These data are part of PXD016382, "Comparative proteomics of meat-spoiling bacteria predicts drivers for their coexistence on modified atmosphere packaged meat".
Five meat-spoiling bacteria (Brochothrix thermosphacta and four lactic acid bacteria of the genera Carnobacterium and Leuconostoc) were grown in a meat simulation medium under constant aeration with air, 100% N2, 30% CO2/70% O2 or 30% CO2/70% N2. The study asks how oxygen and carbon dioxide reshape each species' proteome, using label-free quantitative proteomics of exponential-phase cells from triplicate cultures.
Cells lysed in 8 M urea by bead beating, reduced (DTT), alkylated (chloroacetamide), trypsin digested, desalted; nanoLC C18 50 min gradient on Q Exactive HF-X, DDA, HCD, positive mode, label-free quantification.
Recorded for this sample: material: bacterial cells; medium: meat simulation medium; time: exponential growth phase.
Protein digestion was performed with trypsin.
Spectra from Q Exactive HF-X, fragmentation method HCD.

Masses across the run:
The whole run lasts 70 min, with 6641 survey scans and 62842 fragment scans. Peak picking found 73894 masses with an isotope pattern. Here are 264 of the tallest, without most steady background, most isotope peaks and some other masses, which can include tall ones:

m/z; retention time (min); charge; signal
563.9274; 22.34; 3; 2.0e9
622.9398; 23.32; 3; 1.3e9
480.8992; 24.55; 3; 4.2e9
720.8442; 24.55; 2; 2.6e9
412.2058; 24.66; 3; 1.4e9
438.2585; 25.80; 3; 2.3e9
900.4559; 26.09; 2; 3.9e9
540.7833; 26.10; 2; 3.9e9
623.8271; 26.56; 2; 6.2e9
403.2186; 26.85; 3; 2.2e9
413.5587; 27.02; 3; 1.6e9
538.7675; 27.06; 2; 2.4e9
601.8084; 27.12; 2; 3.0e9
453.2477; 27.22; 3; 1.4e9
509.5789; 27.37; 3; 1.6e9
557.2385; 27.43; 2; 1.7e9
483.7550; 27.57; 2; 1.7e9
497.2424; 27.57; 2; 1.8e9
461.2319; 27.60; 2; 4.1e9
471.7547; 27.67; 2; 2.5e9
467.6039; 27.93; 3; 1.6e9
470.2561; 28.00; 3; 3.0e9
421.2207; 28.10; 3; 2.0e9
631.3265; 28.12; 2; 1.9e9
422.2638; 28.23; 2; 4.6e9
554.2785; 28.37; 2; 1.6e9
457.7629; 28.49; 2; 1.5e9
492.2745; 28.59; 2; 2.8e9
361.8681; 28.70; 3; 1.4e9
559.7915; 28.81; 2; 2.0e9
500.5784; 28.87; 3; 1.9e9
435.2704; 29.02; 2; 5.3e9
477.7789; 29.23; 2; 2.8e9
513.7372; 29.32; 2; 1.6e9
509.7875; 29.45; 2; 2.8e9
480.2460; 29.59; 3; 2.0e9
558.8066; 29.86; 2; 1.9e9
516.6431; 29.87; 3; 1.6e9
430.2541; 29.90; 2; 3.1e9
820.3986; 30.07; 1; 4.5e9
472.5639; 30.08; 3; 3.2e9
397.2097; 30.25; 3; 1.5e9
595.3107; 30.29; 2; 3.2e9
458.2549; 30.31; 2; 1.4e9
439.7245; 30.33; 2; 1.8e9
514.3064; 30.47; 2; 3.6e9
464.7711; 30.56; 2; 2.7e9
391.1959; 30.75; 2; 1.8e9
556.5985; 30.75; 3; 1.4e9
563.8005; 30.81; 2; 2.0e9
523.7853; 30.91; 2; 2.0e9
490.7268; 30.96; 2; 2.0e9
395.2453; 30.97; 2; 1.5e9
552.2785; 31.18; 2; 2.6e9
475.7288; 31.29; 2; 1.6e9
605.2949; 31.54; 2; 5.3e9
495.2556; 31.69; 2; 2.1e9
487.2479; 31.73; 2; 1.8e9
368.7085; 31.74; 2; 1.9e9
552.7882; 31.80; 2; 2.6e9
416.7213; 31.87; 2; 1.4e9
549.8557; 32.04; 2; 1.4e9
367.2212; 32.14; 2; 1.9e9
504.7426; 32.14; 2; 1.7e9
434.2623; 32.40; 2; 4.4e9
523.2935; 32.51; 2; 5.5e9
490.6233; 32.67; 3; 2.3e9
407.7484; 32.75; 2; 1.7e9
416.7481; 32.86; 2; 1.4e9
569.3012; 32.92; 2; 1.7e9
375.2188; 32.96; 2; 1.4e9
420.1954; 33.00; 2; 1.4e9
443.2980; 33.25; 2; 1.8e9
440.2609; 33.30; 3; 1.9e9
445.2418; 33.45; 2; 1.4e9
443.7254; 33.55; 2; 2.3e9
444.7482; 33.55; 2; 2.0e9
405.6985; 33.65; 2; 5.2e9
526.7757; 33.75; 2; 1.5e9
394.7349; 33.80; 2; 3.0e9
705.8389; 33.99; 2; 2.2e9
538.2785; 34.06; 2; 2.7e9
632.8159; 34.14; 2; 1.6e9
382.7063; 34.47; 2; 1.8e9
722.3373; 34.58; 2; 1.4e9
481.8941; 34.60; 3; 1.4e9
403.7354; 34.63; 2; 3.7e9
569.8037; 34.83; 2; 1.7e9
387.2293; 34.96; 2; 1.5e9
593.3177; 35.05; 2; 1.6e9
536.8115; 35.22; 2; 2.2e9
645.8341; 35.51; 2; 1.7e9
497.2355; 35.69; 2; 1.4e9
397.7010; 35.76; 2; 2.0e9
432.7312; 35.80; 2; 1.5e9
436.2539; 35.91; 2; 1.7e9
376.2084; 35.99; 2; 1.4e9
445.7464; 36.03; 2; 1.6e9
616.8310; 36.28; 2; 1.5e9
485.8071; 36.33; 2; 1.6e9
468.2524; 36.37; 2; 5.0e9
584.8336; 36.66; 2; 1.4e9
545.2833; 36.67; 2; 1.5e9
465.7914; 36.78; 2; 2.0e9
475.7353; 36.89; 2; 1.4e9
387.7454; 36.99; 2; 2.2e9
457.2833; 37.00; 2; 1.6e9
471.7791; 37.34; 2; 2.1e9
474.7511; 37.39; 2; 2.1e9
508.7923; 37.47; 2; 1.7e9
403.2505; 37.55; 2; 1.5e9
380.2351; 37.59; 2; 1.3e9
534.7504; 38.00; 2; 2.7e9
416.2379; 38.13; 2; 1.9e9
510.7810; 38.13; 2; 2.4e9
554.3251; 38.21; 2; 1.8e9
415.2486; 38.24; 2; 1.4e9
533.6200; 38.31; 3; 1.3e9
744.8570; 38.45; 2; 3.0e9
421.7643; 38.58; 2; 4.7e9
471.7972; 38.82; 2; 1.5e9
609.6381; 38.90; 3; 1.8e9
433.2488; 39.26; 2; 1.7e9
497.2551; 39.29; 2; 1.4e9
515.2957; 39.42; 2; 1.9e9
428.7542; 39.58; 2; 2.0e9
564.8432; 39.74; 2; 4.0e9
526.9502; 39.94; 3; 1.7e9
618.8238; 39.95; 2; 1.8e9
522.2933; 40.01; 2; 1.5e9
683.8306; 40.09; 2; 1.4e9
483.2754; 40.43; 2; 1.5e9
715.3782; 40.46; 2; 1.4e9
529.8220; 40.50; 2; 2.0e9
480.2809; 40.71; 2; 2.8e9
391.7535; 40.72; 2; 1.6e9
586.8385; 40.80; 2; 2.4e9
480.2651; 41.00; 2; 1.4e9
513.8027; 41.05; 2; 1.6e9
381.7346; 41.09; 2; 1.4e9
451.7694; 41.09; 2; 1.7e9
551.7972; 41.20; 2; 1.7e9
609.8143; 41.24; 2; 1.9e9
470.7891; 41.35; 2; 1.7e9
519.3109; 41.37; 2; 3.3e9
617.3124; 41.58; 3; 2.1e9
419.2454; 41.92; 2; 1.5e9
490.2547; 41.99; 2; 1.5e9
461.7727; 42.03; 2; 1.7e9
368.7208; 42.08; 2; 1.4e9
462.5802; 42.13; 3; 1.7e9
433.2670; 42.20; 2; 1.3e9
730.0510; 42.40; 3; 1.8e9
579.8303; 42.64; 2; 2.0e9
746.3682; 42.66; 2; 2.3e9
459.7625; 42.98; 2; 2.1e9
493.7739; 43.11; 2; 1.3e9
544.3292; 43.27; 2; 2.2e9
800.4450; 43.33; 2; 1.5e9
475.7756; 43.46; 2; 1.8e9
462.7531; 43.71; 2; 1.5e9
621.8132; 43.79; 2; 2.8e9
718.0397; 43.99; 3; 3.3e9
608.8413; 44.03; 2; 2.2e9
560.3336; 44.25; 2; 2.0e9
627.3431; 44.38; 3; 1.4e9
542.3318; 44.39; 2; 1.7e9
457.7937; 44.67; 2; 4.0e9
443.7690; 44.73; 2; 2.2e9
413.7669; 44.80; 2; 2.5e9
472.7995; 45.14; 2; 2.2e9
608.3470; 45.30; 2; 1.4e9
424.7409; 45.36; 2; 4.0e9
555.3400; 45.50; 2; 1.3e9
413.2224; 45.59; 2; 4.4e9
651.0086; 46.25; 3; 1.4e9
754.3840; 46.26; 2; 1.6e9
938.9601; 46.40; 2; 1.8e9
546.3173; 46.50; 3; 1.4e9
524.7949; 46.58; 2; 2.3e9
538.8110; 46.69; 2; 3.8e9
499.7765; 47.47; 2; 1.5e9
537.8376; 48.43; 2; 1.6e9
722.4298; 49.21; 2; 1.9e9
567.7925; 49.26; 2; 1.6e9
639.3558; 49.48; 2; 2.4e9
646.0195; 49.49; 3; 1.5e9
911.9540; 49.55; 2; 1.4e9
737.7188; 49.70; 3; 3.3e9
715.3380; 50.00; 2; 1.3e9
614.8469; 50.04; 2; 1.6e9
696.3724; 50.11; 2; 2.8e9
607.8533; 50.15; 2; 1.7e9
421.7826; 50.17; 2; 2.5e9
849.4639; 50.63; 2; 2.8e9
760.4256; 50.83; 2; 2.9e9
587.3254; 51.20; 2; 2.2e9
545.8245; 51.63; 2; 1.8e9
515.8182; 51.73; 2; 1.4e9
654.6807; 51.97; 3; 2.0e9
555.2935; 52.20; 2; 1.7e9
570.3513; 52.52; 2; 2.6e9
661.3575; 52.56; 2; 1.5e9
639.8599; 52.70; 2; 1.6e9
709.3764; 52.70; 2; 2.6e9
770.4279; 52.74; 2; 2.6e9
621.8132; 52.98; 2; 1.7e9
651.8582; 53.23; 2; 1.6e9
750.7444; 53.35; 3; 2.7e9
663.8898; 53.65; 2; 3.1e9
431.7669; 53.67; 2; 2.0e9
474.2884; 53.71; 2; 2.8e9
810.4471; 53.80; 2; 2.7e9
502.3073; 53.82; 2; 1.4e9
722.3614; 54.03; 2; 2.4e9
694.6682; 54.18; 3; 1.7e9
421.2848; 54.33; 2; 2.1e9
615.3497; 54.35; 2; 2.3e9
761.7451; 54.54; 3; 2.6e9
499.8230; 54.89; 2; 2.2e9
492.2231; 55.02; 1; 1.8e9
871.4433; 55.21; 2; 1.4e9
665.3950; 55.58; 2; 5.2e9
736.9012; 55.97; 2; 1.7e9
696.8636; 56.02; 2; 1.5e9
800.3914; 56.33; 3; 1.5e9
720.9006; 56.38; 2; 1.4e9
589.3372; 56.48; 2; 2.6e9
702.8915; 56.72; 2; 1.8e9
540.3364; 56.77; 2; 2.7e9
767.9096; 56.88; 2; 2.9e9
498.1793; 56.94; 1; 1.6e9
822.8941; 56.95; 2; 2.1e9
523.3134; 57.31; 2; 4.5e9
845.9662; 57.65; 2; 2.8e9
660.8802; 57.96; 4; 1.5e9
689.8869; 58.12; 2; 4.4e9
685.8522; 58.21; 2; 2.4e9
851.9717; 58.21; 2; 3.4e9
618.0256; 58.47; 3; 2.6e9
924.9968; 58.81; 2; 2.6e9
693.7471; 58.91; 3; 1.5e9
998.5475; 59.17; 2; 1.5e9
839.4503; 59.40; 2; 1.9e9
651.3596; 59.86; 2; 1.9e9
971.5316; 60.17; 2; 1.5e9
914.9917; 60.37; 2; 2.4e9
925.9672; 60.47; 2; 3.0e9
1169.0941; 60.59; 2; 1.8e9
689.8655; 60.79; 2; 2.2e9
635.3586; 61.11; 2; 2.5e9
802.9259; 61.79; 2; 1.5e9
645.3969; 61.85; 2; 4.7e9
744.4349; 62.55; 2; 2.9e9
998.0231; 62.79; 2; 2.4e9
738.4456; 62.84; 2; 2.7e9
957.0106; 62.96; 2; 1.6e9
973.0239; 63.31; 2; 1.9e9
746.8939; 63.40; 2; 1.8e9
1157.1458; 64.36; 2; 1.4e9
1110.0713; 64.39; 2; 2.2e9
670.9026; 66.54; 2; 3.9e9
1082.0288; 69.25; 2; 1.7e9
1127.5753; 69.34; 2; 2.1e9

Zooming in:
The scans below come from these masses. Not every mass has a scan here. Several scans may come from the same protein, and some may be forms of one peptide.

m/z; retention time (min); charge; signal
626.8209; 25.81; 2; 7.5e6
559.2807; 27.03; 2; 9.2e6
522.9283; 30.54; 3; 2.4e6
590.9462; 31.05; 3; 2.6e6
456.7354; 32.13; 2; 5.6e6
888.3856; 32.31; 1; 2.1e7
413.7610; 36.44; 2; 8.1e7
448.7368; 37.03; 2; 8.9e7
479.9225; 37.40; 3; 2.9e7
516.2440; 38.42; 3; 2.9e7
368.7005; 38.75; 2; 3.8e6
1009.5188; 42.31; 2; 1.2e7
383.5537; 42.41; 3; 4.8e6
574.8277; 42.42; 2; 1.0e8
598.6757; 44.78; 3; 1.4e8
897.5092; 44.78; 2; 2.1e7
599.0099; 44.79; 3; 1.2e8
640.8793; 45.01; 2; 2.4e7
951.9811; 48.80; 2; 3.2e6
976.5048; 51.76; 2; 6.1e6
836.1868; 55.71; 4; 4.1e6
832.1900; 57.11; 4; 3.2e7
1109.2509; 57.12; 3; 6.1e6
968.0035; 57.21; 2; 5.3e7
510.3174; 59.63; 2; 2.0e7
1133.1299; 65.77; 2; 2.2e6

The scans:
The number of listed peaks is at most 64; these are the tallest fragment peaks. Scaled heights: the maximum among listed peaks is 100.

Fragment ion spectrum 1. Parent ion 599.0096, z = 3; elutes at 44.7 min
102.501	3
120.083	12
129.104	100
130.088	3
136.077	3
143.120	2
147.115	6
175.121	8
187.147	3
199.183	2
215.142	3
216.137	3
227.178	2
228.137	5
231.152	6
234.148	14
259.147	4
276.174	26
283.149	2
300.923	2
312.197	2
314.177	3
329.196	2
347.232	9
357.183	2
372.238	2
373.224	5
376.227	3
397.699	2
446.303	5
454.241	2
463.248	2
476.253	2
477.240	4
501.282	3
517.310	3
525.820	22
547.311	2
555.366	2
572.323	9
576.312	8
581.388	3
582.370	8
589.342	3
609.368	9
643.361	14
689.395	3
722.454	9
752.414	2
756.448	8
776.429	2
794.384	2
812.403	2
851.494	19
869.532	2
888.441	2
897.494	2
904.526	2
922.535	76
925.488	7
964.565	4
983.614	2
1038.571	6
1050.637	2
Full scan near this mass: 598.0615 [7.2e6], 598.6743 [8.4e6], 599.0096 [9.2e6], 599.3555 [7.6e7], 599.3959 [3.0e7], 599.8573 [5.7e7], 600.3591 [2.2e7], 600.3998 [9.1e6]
Rank 1: ELDRNPSLLIAAQPTR with an M+1 precursor
Chance of being right: 99%
From: ABC transporter ATP-binding protein (RAK27_09340, A0AAW9K6I4)
Peaks accounted for:
mz,ion
175.121,y1 +R
373.224,y3 +PT
501.282,y4 +Q
572.323,y5 +A
643.361,y6 +A
756.448,y7 +I
869.532,y8 +L
812.403,b7
925.488,b8 +L
463.248,b8^2
1038.571,b9 +L
259.147,y2-NH3
794.384,b7-H2O
397.699,b7-H2O^2
454.241,b8-H2O^2
215.142,a2
897.494,a8

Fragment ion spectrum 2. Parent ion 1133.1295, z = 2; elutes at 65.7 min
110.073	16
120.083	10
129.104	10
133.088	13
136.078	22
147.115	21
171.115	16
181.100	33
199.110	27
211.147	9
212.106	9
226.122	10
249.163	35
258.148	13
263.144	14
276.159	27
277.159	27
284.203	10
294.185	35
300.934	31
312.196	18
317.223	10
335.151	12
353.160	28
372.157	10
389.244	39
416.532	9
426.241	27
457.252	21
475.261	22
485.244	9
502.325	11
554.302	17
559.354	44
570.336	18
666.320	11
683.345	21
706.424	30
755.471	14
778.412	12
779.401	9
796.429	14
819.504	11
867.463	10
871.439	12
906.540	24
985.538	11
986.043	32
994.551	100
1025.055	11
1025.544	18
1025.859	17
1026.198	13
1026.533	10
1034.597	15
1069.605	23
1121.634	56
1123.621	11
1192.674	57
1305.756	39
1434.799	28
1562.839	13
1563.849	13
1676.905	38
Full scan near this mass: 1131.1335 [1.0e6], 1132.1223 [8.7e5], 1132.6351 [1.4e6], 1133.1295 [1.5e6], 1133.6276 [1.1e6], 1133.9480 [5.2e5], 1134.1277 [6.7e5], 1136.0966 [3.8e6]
Rank 1: YLPTINQELASQSLFGLIEK with an M+1 precursor
Chance of being right: 99%
From: GntR family transcriptional regulator, LSA1692 subfamily (RAK27_09580, A0AAW9JUG8)
Peaks accounted for:
mz,ion
147.115,y1 +K
276.159,y2 +E
389.244,y3 +I
502.325,y4 +L
559.354,y5 +G
706.424,y6 +F
819.504,y7 +L
906.540,y8 +S
1034.597,y9 +Q
1121.634,y10 +S
1192.674,y11 +A
1305.756,y12 +L
1434.799,y13 +E
1676.905,y15 +NQ
994.551,y18^2 +PTI
277.159,b2 +YL
475.261,b4 +PT
129.104,y1-H2O
258.148,y2-H2O
985.538,y18-H2O^2
986.043,y18-NH3^2
457.252,b4-H2O
570.336,b5-H2O
249.163,a2
1123.621,precursor-H2O^2
171.115,int(GL)
181.100,int(PT-H2O)
199.110,int(PT)
211.147,int(LP)
284.203,int(GLI)
294.185,int(LPT-H2O)
312.196,int(LPT)
372.157,int(NQE)
426.241,int(PTIN)
485.244,int(INQE)
554.302,int(PTINQ)
683.345,int(PTINQE)
120.083,imm F
136.078,imm Y

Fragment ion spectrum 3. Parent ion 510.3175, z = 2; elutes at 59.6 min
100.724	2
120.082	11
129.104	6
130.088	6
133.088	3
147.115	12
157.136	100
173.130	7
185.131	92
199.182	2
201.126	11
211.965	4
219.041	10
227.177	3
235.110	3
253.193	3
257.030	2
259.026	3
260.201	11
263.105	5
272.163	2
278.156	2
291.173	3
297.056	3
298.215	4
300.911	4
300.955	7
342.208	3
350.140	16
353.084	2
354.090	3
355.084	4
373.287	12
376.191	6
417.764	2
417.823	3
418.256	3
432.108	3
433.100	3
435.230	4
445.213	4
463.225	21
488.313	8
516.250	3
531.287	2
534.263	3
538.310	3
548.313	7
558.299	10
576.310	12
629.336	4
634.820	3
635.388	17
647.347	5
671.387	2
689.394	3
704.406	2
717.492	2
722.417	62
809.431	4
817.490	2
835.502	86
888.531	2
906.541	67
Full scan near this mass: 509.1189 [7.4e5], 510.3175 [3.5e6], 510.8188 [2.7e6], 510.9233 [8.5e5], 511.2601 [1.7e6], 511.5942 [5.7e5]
Rank 1: IALSFDLLK
Chance of being right: 99%
From: Pentapeptide repeat-containing protein (RAK27_06300, A0AAW9JRW8)
Peaks accounted for:
mz,ion
147.115,y1 +K
260.201,y2 +L
373.287,y3 +L
488.313,y4 +D
635.388,y5 +F
722.417,y6 +S
835.502,y7 +L
418.256,y7^2
906.541,y8 +A
185.131,b2 +IA
298.215,b3 +L
647.347,b6 +SFD
129.104,y1-H2O
130.088,y1-NH3
704.406,y6-H2O
817.490,y7-H2O
888.531,y8-H2O
629.336,b6-H2O
157.136,a2
173.130,int(LS-CO)
199.182,int(LL-CO)
201.126,int(LS)
227.177,int(LL)
235.110,int(SF)
263.105,int(FD)
272.163,int(ALS)
342.208,int(DLL)
350.140,int(SFD)
376.191,int(FDL)
463.225,int(LSFD)
120.082,imm F

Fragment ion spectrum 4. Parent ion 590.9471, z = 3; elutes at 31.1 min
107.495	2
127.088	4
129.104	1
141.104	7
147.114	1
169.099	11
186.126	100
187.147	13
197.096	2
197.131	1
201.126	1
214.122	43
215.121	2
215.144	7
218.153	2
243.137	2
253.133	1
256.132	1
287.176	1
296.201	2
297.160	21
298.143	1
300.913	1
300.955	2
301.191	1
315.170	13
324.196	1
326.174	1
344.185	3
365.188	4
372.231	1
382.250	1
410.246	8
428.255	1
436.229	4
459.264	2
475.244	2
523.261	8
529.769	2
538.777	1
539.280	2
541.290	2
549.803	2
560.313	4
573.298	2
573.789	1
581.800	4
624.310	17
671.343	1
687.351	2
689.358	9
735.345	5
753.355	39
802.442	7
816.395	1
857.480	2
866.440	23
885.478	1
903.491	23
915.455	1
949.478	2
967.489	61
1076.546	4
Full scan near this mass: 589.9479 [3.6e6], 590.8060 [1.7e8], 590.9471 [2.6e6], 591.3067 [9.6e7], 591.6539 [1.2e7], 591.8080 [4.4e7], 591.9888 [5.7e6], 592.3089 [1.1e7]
Rank 1: unassigned

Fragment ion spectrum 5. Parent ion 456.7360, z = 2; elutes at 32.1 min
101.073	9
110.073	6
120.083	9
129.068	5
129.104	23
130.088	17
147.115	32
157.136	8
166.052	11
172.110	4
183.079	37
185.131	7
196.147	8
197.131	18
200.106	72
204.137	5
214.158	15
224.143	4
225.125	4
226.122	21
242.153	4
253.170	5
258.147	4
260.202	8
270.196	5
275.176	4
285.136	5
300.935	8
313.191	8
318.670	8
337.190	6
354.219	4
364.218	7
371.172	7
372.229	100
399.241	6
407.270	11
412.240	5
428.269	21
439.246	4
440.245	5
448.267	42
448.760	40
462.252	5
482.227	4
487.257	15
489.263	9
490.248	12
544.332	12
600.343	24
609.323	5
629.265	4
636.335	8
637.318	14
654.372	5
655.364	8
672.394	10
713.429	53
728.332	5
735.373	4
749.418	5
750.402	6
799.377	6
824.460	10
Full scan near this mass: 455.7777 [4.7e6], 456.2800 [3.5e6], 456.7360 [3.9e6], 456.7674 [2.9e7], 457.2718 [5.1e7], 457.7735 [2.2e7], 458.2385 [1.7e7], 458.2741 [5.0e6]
Rank 1: IAVM[+15.9949]YDGK
Chance of being right: 90%
From: ABC transporter ATP-binding protein (RAK27_09340, A0AAW9K6I4)
Peaks accounted for:
mz,ion
147.115,y1 +K
204.137,y2 +G
482.227,y4 +YD
629.265,y5 +M[+15.9949]
728.332,y6 +V
799.377,y7 +A
185.131,b2 +IA
129.104,y1-H2O
130.088,y1-NH3
735.373,y7-CH4SO
157.136,a2

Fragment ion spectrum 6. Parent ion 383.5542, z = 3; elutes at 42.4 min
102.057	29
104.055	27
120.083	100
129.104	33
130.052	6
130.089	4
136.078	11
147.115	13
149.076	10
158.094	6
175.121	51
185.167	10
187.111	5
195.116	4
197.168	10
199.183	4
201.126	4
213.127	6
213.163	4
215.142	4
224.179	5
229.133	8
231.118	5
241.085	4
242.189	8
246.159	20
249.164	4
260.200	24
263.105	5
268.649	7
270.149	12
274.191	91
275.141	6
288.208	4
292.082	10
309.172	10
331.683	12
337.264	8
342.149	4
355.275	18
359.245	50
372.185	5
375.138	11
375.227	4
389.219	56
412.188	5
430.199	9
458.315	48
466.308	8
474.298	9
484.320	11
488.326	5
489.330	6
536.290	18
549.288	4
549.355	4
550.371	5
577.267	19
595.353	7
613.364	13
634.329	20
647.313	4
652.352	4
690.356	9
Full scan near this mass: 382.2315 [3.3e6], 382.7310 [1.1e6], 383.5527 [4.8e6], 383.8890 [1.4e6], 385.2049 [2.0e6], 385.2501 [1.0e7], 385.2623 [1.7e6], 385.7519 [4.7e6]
Rank 1: KLIEEFDVR
Chance of being right: 99%
From: ABC transporter ATP-binding protein (RAK27_09340, A0AAW9K6I4)
Peaks accounted for:
mz,ion
175.121,y1 +R
274.191,y2 +V
389.219,y3 +D
195.116,y3^2
536.290,y4 +F
268.649,y4^2
242.189,b2 +KL
355.275,b3 +I
484.320,b4 +E
613.364,b5 +E
158.094,y1-NH3
224.179,b2-H2O
337.264,b3-H2O
466.308,b4-H2O
595.353,b5-H2O
263.105,int(FD)
372.185,int(IEE)
102.057,imm E
120.083,imm F
Looks chimeric with: ADKDFIVIAR (3+), giving y2 246.159, y3 359.245, b4 430.199, y4 458.315, b5 577.267, b6 690.356

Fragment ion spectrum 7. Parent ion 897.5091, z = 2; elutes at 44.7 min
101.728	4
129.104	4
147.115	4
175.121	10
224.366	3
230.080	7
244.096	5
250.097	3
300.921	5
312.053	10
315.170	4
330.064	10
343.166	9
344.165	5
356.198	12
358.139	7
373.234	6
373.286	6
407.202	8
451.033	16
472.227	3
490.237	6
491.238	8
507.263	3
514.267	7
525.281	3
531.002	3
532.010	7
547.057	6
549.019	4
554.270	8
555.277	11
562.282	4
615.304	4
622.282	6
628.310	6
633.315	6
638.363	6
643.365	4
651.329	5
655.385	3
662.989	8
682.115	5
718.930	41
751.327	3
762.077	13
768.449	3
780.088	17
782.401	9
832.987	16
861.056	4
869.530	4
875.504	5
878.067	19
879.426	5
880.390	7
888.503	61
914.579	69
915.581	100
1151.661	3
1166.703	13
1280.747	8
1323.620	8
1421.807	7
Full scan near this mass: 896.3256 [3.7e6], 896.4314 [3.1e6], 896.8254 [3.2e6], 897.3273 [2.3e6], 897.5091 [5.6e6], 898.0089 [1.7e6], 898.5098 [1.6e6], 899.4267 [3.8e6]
Rank 1: ELDRNPSLLIAAQPTR
Chance of being right: 90%
From: ABC transporter ATP-binding protein (RAK27_09340, A0AAW9K6I4)
Peaks accounted for:
mz,ion
175.121,y1 +R
643.365,y6
869.530,y8 +LI
1166.703,y11 +PSL
1280.747,y12 +N
718.930,y13^2 +R
832.987,y15^2 +LD
514.267,b4
628.310,b5 +N
1151.661,b10
356.198,y3-NH3
638.363,b12-H2O^2
888.503,precursor-H2O^2

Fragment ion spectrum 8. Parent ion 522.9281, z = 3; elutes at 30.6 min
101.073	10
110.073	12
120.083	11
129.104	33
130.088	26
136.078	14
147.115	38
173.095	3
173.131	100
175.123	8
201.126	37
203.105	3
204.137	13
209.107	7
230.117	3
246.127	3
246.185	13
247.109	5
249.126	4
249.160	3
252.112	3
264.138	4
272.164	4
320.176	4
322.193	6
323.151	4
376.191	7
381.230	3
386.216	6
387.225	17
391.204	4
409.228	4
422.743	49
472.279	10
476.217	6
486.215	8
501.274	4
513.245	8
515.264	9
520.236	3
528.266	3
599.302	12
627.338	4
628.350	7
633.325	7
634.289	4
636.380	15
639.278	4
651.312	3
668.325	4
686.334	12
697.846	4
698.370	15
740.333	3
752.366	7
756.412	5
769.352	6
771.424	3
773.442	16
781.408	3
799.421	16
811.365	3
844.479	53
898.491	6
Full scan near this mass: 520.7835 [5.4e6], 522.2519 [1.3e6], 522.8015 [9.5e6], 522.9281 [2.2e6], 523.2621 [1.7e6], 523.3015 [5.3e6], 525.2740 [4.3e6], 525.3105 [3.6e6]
Rank 1: no confident match

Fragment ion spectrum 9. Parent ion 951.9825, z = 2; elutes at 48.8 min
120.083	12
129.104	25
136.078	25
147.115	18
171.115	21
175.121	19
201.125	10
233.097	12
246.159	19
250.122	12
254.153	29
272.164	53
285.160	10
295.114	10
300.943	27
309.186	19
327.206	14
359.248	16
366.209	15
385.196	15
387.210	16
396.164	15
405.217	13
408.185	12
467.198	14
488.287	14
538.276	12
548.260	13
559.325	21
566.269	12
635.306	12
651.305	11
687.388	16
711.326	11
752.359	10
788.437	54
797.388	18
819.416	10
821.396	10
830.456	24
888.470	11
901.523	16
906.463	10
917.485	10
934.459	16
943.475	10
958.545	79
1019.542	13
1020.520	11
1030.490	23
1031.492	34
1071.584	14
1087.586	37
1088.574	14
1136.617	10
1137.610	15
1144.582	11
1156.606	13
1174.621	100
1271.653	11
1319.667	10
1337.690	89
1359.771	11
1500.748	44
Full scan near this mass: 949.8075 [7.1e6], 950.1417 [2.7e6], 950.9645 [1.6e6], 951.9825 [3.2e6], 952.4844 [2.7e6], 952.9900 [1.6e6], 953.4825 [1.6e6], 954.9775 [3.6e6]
Rank 1: VATMYYSEGLTQAEIAR
Chance of being right: 99%
From: Sugar-binding transcriptional regulator (RAK27_09510, A0AAW9K355)
Peaks accounted for:
mz,ion
175.121,y1 +R
246.159,y2 +A
359.248,y3 +I
488.287,y4 +E
559.325,y5 +A
687.388,y6 +Q
788.437,y7 +T
901.523,y8 +L
958.545,y9 +G
1087.586,y10 +E
1174.621,y11 +S
1337.690,y12 +Y
1500.748,y13 +Y
171.115,b2 +VA
272.164,b3 +T
566.269,b5 +MY
1156.606,y11-H2O
1319.667,y12-H2O
254.153,b3-H2O
385.196,b4-H2O
548.260,b5-H2O
711.326,b6-H2O
538.276,a5
943.475,precursor-NH3^2
233.097,int(TM)
295.114,int(MY)
396.164,int(TMY)
136.078,imm Y

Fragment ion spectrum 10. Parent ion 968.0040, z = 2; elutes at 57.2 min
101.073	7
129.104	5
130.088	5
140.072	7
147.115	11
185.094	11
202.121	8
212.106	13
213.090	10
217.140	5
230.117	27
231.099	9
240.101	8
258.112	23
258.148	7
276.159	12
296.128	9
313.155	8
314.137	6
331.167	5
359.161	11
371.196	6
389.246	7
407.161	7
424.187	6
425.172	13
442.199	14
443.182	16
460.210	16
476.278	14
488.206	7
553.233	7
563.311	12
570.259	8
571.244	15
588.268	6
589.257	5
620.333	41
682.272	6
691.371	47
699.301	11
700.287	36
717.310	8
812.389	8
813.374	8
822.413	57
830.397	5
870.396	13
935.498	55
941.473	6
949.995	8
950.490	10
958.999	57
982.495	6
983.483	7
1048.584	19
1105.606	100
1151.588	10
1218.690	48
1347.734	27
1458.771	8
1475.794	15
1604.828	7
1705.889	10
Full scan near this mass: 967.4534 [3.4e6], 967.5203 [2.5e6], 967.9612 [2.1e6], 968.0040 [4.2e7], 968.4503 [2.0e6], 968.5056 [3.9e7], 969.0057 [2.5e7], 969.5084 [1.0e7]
Rank 1: QTTEQELGLLMAGSSLEK
Chance of being right: 99%
From: ABC transporter ATP-binding protein (RAK27_09340, A0AAW9K6I4)
Peaks accounted for:
mz,ion
147.115,y1 +K
276.159,y2 +E
389.246,y3 +L
476.278,y4 +S
563.311,y5 +S
620.333,y6 +G
691.371,y7 +A
822.413,y8 +M
935.498,y9 +L
1048.584,y10 +L
1105.606,y11 +G
1218.690,y12 +L
1347.734,y13 +E
1475.794,y14 +Q
1604.828,y15 +E
1705.889,y16 +T
230.117,b2 +QT
331.167,b3 +T
460.210,b4 +E
588.268,b5 +Q
717.310,b6 +E
830.397,b7 +L
129.104,y1-H2O
130.088,y1-NH3
258.148,y2-H2O
1458.771,y14-NH3
212.106,b2-H2O
213.090,b2-NH3
313.155,b3-H2O
314.137,b3-NH3
442.199,b4-H2O
443.182,b4-NH3
570.259,b5-H2O
571.244,b5-NH3
699.301,b6-H2O
700.287,b6-NH3
812.389,b7-H2O
813.374,b7-NH3
870.396,b8-NH3
982.495,b9-H2O
983.483,b9-NH3
101.073,a1
202.121,a2
958.999,precursor-H2O^2
231.099,int(TE)
240.101,int(EQ-H2O)
258.112,int(EQ)
359.161,int(TEQ)
371.196,int(QEL)
488.206,int(TEQE)

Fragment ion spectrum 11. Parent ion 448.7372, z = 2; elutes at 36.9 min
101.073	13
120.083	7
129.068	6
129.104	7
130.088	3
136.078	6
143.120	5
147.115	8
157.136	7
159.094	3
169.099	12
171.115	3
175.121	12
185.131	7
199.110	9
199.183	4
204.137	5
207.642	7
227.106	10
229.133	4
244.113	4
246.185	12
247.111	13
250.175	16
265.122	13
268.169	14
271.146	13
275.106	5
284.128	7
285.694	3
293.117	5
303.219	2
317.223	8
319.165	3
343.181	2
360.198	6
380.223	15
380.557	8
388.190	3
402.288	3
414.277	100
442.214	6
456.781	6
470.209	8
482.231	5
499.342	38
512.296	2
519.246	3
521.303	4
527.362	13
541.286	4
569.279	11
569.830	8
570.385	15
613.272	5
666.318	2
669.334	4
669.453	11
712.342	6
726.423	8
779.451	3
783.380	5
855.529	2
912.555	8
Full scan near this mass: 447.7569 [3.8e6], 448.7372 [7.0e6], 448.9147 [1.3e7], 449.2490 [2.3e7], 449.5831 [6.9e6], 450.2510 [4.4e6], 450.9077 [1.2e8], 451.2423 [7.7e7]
Relative to scan 5, the neutral mass is about 16.00 Da lighter. Shared peaks include that scan's b2, y1, y2 and y4. Shifted by that mass: scan 5's y5 to 613.272, y6 to 712.342, y7 to 783.380.
Rank 1: IAVMYDGK
Chance of being right: 90%
From: ABC transporter ATP-binding protein (RAK27_09340, A0AAW9K6I4)
Peaks accounted for:
mz,ion
147.115,y1 +K
204.137,y2 +G
319.165,y3 +D
482.231,y4 +Y
613.272,y5 +M
712.342,y6 +V
783.380,y7 +A
185.131,b2 +IA
129.104,y1-H2O
130.088,y1-NH3
157.136,a2
136.078,imm Y

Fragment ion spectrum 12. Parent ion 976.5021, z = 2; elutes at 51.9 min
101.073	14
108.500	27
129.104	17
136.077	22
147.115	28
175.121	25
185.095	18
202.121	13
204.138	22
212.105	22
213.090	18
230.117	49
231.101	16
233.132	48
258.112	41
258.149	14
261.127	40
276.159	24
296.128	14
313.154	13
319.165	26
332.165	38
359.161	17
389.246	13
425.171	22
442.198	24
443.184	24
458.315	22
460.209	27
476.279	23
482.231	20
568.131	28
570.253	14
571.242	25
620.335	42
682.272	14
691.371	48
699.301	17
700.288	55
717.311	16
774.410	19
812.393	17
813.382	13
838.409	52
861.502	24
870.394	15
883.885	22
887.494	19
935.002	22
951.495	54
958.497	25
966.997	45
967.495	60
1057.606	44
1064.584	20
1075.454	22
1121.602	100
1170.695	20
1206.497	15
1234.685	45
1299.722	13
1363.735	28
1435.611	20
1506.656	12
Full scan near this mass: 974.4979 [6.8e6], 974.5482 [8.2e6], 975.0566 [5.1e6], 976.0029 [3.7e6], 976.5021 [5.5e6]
Rank 1: QTTEQELGLLM[+15.9949]AGSSLEK with an M+1 precursor
Chance of being right: 99%
From: ABC transporter ATP-binding protein (RAK27_09340, A0AAW9K6I4)
Peaks accounted for:
mz,ion
147.115,y1 +K
276.159,y2 +E
389.246,y3 +L
476.279,y4 +S
620.335,y6 +GS
691.371,y7 +A
838.409,y8 +M[+15.9949]
951.495,y9 +L
1064.584,y10 +L
1121.602,y11 +G
1234.685,y12 +L
1363.735,y13 +E
230.117,b2 +QT
460.209,b4 +TE
717.311,b6 +QE
129.104,y1-H2O
258.149,y2-H2O
774.410,y8-CH4SO
887.494,y9-CH4SO
1057.606,y11-CH4SO
1170.695,y12-CH4SO
212.105,b2-H2O
213.090,b2-NH3
313.154,b3-H2O
442.198,b4-H2O
443.184,b4-NH3
570.253,b5-H2O
571.242,b5-NH3
699.301,b6-H2O
700.288,b6-NH3
812.393,b7-H2O
813.382,b7-NH3
870.394,b8-NH3
101.073,a1
202.121,a2
966.997,precursor-H2O^2
967.495,precursor-NH3^2
231.101,int(TE)
258.112,int(EQ)
359.161,int(TEQ)

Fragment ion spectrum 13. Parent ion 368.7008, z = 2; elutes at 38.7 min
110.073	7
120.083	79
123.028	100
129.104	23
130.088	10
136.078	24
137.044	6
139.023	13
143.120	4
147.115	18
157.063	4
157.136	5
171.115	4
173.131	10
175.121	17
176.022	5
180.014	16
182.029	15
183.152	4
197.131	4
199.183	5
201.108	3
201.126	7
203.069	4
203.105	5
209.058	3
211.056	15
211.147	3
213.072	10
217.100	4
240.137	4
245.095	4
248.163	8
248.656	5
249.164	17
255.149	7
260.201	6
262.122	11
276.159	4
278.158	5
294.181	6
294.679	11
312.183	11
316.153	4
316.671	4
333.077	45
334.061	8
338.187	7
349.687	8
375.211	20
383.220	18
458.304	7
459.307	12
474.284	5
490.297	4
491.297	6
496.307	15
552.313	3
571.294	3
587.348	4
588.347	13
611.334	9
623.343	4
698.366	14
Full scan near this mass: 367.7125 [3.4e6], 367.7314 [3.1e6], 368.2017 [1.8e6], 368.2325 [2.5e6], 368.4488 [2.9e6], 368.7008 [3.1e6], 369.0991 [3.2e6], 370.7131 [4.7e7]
Rank 1: unknown

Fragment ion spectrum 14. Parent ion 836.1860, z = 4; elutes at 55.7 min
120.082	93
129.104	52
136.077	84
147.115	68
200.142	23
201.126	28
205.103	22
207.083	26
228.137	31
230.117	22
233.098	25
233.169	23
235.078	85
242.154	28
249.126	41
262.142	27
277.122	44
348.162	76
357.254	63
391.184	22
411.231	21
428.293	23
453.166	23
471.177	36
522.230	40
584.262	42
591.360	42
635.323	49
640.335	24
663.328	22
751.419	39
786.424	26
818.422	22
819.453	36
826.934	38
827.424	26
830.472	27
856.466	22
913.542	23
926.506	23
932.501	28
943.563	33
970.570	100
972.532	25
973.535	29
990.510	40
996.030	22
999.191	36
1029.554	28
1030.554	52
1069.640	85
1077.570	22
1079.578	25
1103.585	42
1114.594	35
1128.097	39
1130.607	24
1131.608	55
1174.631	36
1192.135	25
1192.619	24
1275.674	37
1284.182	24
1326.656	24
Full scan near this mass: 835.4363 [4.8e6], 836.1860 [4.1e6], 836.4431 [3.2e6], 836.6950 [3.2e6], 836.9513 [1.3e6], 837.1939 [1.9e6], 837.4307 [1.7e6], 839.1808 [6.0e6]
Rank 1: M[+15.9949]SLAENIALQTYYQKPLSNHGFLDYPAIK
Chance of being right: 90%
From: ABC transporter ATP-binding protein (RAK27_09340, A0AAW9K6I4)
Peaks accounted for:
mz,ion
147.115,y1 +K
428.293,y4 +PAI
591.360,y5 +Y
786.424,y14^2
996.030,y17^2 +YQK
1077.570,y18^2 +Y
1128.097,y19^2 +T
1192.135,y20^2 +Q
1284.182,y22^2 +AL
856.466,y22^3
235.078,b2 +M[+15.9949]S
348.162,b3 +L
129.104,y1-H2O
1275.674,y22-NH3^2
207.083,a2
120.082,imm F
136.077,imm Y

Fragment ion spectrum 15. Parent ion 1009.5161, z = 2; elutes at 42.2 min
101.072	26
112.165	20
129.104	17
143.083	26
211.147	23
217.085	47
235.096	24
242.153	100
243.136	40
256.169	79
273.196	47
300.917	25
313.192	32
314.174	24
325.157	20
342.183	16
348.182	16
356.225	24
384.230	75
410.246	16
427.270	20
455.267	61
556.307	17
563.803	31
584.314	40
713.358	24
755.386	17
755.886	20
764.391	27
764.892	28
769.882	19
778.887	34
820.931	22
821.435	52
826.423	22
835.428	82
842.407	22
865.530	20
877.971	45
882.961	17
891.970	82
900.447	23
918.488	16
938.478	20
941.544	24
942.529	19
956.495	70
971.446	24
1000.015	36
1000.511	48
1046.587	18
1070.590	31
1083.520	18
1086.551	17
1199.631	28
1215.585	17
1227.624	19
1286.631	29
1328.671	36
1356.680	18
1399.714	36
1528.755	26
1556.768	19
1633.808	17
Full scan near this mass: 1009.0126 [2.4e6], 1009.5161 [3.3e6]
Rank 1: AALQAEEEEKKEAELIES with an M+1 precursor
Chance of being right: 99%
From: ABC transporter ATP-binding protein (RAK27_09340, A0AAW9K6I4)
Peaks accounted for:
mz,ion
235.096,y2 +ES
348.182,y3 +I
918.488,y8
1046.587,y9 +K
1633.808,y14
143.083,b2 +AA
256.169,b3 +L
384.230,b4 +Q
455.267,b5 +A
584.314,b6 +E
713.358,b7 +E
842.407,b8 +E
971.446,b9 +E
1356.680,b12 +KKE
1556.768,b14 +AE
778.887,b14^2
835.428,b15^2 +L
891.970,b16^2 +I
956.495,b17^2 +E
217.085,y2-H2O
769.882,b14-H2O^2
826.423,b15-H2O^2
882.961,b16-H2O^2
427.270,a5
1000.015,precursor-H2O^2
1000.511,precursor-NH3^2
242.153,int(LQ)
243.136,int(EL)
313.192,int(ALQ)
314.174,int(AEL)
356.225,int(ELI)
101.072,imm Q

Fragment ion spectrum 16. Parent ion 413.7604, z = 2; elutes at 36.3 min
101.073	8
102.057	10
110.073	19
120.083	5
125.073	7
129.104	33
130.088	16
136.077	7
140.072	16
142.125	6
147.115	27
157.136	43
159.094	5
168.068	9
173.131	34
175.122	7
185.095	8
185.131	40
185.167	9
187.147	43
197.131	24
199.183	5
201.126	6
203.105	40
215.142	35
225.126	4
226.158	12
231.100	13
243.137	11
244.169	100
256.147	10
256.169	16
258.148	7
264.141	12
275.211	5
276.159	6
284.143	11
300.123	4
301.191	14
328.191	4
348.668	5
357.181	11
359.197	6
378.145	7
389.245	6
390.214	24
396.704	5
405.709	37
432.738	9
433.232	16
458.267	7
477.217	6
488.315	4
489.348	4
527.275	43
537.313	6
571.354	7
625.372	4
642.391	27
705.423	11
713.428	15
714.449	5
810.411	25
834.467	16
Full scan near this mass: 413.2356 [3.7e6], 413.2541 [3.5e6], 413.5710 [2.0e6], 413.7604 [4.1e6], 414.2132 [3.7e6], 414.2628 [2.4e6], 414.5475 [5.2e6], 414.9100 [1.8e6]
Rank 1: IAAIVDPK
Chance of being right: 99%
From: ABC transporter ATP-binding protein (RAK27_09340, A0AAW9K6I4)
Peaks accounted for:
mz,ion
147.115,y1 +K
244.169,y2 +P
359.197,y3 +D
458.267,y4 +V
571.354,y5 +I
642.391,y6 +A
713.428,y7 +A
185.131,b2 +IA
256.169,b3 +A
129.104,y1-H2O
130.088,y1-NH3
226.158,y2-H2O
157.136,a2
328.191,int(IVD)

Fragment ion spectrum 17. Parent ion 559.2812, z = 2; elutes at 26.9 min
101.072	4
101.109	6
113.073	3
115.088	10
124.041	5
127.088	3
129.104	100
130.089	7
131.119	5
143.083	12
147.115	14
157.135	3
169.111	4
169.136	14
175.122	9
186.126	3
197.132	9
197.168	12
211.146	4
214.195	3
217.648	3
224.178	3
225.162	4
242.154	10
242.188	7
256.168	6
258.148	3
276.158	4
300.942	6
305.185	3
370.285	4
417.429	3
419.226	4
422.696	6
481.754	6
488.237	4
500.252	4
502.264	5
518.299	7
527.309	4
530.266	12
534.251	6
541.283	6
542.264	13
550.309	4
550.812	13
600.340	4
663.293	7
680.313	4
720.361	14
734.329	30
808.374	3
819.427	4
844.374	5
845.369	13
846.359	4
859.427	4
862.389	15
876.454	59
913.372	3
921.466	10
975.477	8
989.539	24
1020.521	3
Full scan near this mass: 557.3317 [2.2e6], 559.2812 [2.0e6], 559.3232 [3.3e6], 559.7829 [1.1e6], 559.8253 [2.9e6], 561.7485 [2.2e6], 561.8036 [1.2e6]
Rank 1: AALQAEEEEK
Chance of being right: 99%
From: ABC transporter ATP-binding protein (RAK27_09340, A0AAW9K6I4)
Peaks accounted for:
mz,ion
147.115,y1 +K
276.158,y2 +E
534.251,y4 +EE
663.293,y5 +E
734.329,y6 +A
862.389,y7 +Q
975.477,y8 +L
488.237,y8^2
143.083,b2 +AA
256.168,b3 +L
129.104,y1-H2O
130.089,y1-NH3
258.148,y2-H2O
844.374,y7-H2O
845.369,y7-NH3
422.696,y7-H2O^2
115.088,a2
101.072,imm Q
101.109,imm K
Looks chimeric with: KIGVSDVNGTK (2+), giving b2 242.188, y3 305.185, y5 518.299, b6 600.340, y7 720.361, y8 819.427, y9 876.454, y10 989.539

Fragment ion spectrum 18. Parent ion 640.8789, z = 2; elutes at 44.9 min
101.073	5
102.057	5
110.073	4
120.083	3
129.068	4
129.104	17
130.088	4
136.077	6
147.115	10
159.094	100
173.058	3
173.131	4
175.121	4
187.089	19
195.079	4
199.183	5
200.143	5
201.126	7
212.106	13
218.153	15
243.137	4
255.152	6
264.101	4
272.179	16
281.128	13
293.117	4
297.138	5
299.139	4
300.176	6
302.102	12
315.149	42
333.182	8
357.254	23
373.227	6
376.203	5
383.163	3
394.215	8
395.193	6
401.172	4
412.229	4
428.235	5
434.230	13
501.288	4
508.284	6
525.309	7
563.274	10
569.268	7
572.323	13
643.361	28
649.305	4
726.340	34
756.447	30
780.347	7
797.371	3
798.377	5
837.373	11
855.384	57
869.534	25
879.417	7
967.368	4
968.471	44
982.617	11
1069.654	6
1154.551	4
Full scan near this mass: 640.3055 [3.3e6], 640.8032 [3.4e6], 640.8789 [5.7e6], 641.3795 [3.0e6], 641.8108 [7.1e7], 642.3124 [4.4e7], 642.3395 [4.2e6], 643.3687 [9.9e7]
Relative to scan 7, this peptide measures about 513.26 Da lighter. The peaks in common include that scan's y1, y6 and y8.
Rank 1: NPSLLIAAQPTR
Chance of being right: 98%
From: ABC transporter ATP-binding protein (RAK27_09340, A0AAW9K6I4)
Peaks accounted for:
mz,ion
175.121,y1 +R
373.227,y3 +PT
501.288,y4 +Q
572.323,y5 +A
643.361,y6 +A
756.447,y7 +I
869.534,y8 +L
982.617,y9 +L
1069.654,y10 +S
212.106,b2 +NP
299.139,b3 +S
412.229,b4 +L
525.309,b5 +L
195.079,b2-NH3
281.128,b3-H2O
394.215,b4-H2O
395.193,b4-NH3
508.284,b5-NH3
101.073,imm Q
Looks chimeric with: GAWLEYETDAK (2+), giving b2 129.068, y1 147.115, y2 218.153, b3 315.149, y3 333.182, b4 428.235, y4 434.230, y5 563.274, y6 726.340, y7 855.384, y8 968.471, y9 1154.551

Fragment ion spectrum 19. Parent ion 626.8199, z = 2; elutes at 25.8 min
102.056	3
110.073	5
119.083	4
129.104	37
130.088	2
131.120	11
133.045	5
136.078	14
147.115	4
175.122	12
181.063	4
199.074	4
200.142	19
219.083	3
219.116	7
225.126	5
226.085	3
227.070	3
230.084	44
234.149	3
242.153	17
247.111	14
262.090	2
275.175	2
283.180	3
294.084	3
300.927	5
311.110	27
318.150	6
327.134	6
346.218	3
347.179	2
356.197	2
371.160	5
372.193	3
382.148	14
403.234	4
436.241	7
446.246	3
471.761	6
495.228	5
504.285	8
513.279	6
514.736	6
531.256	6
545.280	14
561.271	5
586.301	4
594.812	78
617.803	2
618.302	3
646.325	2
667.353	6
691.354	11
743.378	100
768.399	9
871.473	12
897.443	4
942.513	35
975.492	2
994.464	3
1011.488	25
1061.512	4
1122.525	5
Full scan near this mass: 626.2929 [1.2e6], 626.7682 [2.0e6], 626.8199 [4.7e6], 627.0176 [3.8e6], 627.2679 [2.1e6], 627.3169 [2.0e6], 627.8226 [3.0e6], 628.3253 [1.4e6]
Rank 1: IQNETYSAAQK
Chance of being right: 99%
From: GntR family transcriptional regulator, LSA1692 subfamily (RAK27_09580, A0AAW9JUG8)
Peaks accounted for:
mz,ion
147.115,y1 +K
275.175,y2 +Q
504.285,y5 +SAA
667.353,y6 +Y
768.399,y7 +T
897.443,y8 +E
1011.488,y9 +N
242.153,b2 +IQ
356.197,b3 +N
129.104,y1-H2O
130.088,y1-NH3
994.464,y9-NH3
1122.525,y10-NH3
561.271,y10-H2O^2
225.126,b2-NH3
618.302,precursor-NH3^2
102.056,imm E
136.078,imm Y

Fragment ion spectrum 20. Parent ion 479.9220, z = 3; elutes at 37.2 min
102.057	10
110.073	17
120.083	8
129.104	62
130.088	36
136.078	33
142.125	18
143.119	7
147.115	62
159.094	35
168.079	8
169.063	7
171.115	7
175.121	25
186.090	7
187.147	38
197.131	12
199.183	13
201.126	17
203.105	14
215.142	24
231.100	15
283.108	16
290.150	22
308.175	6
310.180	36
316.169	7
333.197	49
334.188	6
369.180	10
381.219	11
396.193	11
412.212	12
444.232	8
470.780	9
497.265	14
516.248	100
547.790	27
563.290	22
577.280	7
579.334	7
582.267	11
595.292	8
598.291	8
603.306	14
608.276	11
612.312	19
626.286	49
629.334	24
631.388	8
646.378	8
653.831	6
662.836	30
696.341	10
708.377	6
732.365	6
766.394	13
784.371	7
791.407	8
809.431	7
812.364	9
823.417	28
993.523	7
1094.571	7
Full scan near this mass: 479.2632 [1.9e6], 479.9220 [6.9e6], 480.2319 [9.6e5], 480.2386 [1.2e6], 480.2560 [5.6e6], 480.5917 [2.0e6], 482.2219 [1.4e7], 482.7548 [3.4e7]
Rank 1: ITETGLGHIPEDR
Chance of being right: 99%
From: ABC transporter ATP-binding protein (RAK27_09340, A0AAW9K6I4)
Peaks accounted for:
mz,ion
175.121,y1 +R
290.150,y2 +D
516.248,y4 +PE
629.334,y5 +I
766.394,y6 +H
823.417,y7 +G
412.212,y7^2
993.523,y9 +GL
497.265,y9^2
1094.571,y10 +T
547.790,y10^2
612.312,y11^2 +E
662.836,y12^2 +T
215.142,b2 +IT
809.431,b8
603.306,y11-H2O^2
653.831,y12-H2O^2
197.131,b2-H2O
187.147,a2
308.175,int(LGH)
102.057,imm E
110.073,imm H

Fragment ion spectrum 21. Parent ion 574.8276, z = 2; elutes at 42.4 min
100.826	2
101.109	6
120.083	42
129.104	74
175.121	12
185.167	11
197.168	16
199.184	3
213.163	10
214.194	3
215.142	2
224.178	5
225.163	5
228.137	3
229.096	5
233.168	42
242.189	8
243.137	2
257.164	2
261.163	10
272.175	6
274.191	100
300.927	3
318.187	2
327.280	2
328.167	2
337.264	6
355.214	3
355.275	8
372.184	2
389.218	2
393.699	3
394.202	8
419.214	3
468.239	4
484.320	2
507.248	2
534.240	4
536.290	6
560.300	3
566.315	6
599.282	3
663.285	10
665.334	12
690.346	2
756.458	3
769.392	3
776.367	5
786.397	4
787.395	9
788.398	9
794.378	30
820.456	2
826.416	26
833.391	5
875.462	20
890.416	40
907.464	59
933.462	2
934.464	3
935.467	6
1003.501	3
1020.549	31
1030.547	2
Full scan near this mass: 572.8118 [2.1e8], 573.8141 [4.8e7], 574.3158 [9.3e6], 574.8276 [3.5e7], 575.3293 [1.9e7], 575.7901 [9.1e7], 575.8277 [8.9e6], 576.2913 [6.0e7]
The same neutral mass as scan 6, in a different charge state and at about the same time. Recurring here: that scan's b2, b3, b4, y1, y2, y3 and y4.
Rank 1: KLIEEFDVR
Chance of being right: 99%
From: ABC transporter ATP-binding protein (RAK27_09340, A0AAW9K6I4)
Peaks accounted for:
mz,ion
175.121,y1 +R
274.191,y2 +V
389.218,y3 +D
536.290,y4 +F
665.334,y5 +E
794.378,y6 +E
907.464,y7 +I
1020.549,y8 +L
242.189,b2 +KL
355.275,b3 +I
484.320,b4 +E
875.462,b7 +EFD
257.164,y2-NH3
776.367,y6-H2O
224.178,b2-H2O
225.163,b2-NH3
337.264,b3-H2O
101.109,a1
214.194,a2
327.280,a3
566.315,precursor-NH3^2
215.142,int(IE-CO)
243.137,int(IE)
372.184,int(IEE)
120.083,imm F
Looks chimeric with: FLGGIEDM[+15.9949]PR (2+), giving b2 261.163, y2 272.175, b3 318.187, y3 419.214, y4 534.240, y5 663.285, y7 833.391, y8 890.416, y9 1003.501

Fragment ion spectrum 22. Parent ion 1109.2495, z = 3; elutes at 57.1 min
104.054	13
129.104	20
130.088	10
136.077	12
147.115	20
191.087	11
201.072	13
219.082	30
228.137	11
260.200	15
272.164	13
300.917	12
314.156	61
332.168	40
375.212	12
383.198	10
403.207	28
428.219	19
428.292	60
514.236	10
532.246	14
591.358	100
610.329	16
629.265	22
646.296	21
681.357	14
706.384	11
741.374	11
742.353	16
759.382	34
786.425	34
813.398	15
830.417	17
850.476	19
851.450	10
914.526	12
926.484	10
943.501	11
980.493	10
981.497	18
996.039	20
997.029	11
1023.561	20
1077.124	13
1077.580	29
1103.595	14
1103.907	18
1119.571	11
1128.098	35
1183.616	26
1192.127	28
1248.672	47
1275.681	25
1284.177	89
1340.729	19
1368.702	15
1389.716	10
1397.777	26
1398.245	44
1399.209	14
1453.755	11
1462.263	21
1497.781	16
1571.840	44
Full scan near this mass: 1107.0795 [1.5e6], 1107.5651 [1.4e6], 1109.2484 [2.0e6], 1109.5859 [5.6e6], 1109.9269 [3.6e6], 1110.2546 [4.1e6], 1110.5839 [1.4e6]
Against scan 14, this peptide measures about 15.99 Da lighter. Recurring here: scan 14's y4, y5, y14^2, y17^2, y18^2, y19^2, y20^2 and y22^2. Moved by the same mass: that scan's b2 to 219.082, b3 to 332.168.
Rank 1: MSLAENIALQTYYQKPLSNHGFLDYPAIK
Chance of being right: 99%
From: ABC transporter ATP-binding protein (RAK27_09340, A0AAW9K6I4)
Peaks accounted for:
mz,ion
147.115,y1 +K
260.200,y2 +I
428.292,y4 +PA
591.358,y5 +Y
706.384,y6 +D
1023.561,y9 +GFL
681.357,y12^2 +SNH
1571.840,y14 +PL
786.425,y14^2
850.476,y15^2 +K
996.039,y17^2 +YQ
1077.580,y18^2 +Y
1128.098,y19^2 +T
1192.127,y20^2 +Q
1248.672,y21^2 +L
1284.177,y22^2 +A
1340.729,y23^2 +I
1462.263,y25^2 +EN
1497.781,y26^2 +A
219.082,b2 +MS
332.168,b3 +L
403.207,b4 +A
532.246,b5 +E
646.296,b6 +N
759.382,b7 +I
830.417,b8 +A
943.501,b9 +L
926.484,b16^2
129.104,y1-H2O
130.088,y1-NH3
1119.571,y19-NH3^2
1183.616,y20-NH3^2
1275.681,y22-NH3^2
1453.755,y25-NH3^2
201.072,b2-H2O
314.156,b3-H2O
514.236,b5-H2O
629.265,b6-NH3
741.374,b7-H2O
742.353,b7-NH3
813.398,b8-NH3
191.087,a2
375.212,a4
228.137,int(NI)
272.164,int(SLA)
428.219,int(LAEN)
104.054,imm M
136.077,imm Y

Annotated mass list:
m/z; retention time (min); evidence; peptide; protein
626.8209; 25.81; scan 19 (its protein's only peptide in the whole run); IQNETYSAAQK; GntR family transcriptional regulator, LSA1692 subfamily (A0AAW9JUG8) (rests on one peptide)
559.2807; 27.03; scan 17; AALQAEEEEK; ABC transporter ATP-binding protein (A0AAW9K6I4)
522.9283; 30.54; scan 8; no label; -
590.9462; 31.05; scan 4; no label; -
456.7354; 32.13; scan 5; IAVM[+15.9949]YDGK; ABC transporter ATP-binding protein (A0AAW9K6I4)
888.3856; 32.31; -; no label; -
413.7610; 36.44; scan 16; IAAIVDPK; ABC transporter ATP-binding protein (A0AAW9K6I4)
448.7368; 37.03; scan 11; IAVMYDGK; ABC transporter ATP-binding protein (A0AAW9K6I4)
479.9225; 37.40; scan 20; ITETGLGHIPEDR; ABC transporter ATP-binding protein (A0AAW9K6I4)
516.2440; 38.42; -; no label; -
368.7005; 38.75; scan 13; no label; -
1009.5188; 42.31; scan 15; AALQAEEEEKKEAELIES with an M+1 precursor; ABC transporter ATP-binding protein (A0AAW9K6I4)
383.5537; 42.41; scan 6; KLIEEFDVR; ABC transporter ATP-binding protein (A0AAW9K6I4)
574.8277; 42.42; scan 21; KLIEEFDVR; ABC transporter ATP-binding protein (A0AAW9K6I4)
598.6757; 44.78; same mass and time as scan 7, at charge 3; ELDRNPSLLIAAQPTR; ABC transporter ATP-binding protein (A0AAW9K6I4)
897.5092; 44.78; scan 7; ELDRNPSLLIAAQPTR; ABC transporter ATP-binding protein (A0AAW9K6I4)
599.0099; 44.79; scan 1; ELDRNPSLLIAAQPTR with an M+1 precursor; ABC transporter ATP-binding protein (A0AAW9K6I4)
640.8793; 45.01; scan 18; NPSLLIAAQPTR; ABC transporter ATP-binding protein (A0AAW9K6I4)
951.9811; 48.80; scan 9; VATMYYSEGLTQAEIAR; Sugar-binding transcriptional regulator (A0AAW9K355)
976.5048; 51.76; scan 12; QTTEQELGLLM[+15.9949]AGSSLEK with an M+1 precursor; ABC transporter ATP-binding protein (A0AAW9K6I4)
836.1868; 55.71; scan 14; M[+15.9949]SLAENIALQTYYQKPLSNHGFLDYPAIK; ABC transporter ATP-binding protein (A0AAW9K6I4)
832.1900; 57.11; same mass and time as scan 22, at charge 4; MSLAENIALQTYYQKPLSNHGFLDYPAIK; ABC transporter ATP-binding protein (A0AAW9K6I4)
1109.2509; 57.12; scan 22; MSLAENIALQTYYQKPLSNHGFLDYPAIK; ABC transporter ATP-binding protein (A0AAW9K6I4)
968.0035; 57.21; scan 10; QTTEQELGLLMAGSSLEK; ABC transporter ATP-binding protein (A0AAW9K6I4)
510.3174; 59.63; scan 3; IALSFDLLK; Pentapeptide repeat-containing protein (A0AAW9JRW8)
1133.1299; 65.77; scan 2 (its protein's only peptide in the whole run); YLPTINQELASQSLFGLIEK with an M+1 precursor; GntR family transcriptional regulator, LSA1692 subfamily (A0AAW9JUG8) (rests on one peptide)

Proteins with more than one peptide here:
- Scans 1, 5, 6, 7, 10, 11, 12, 14, 15, 16, 17, 18, 20, 21 and 22: 10 peptides of ABC transporter ATP-binding protein (RAK27_09340, A0AAW9K6I4). These scans cover residues 332-344, 353-381, 386-394, 418-433, 474-507 and 510-527 of its 527 residues.
- Scans 2 and 19: 2 peptides of GntR family transcriptional regulator, LSA1692 subfamily (RAK27_09580, A0AAW9JUG8). These scans cover residues 20-30 and 153-172 of its 241 residues.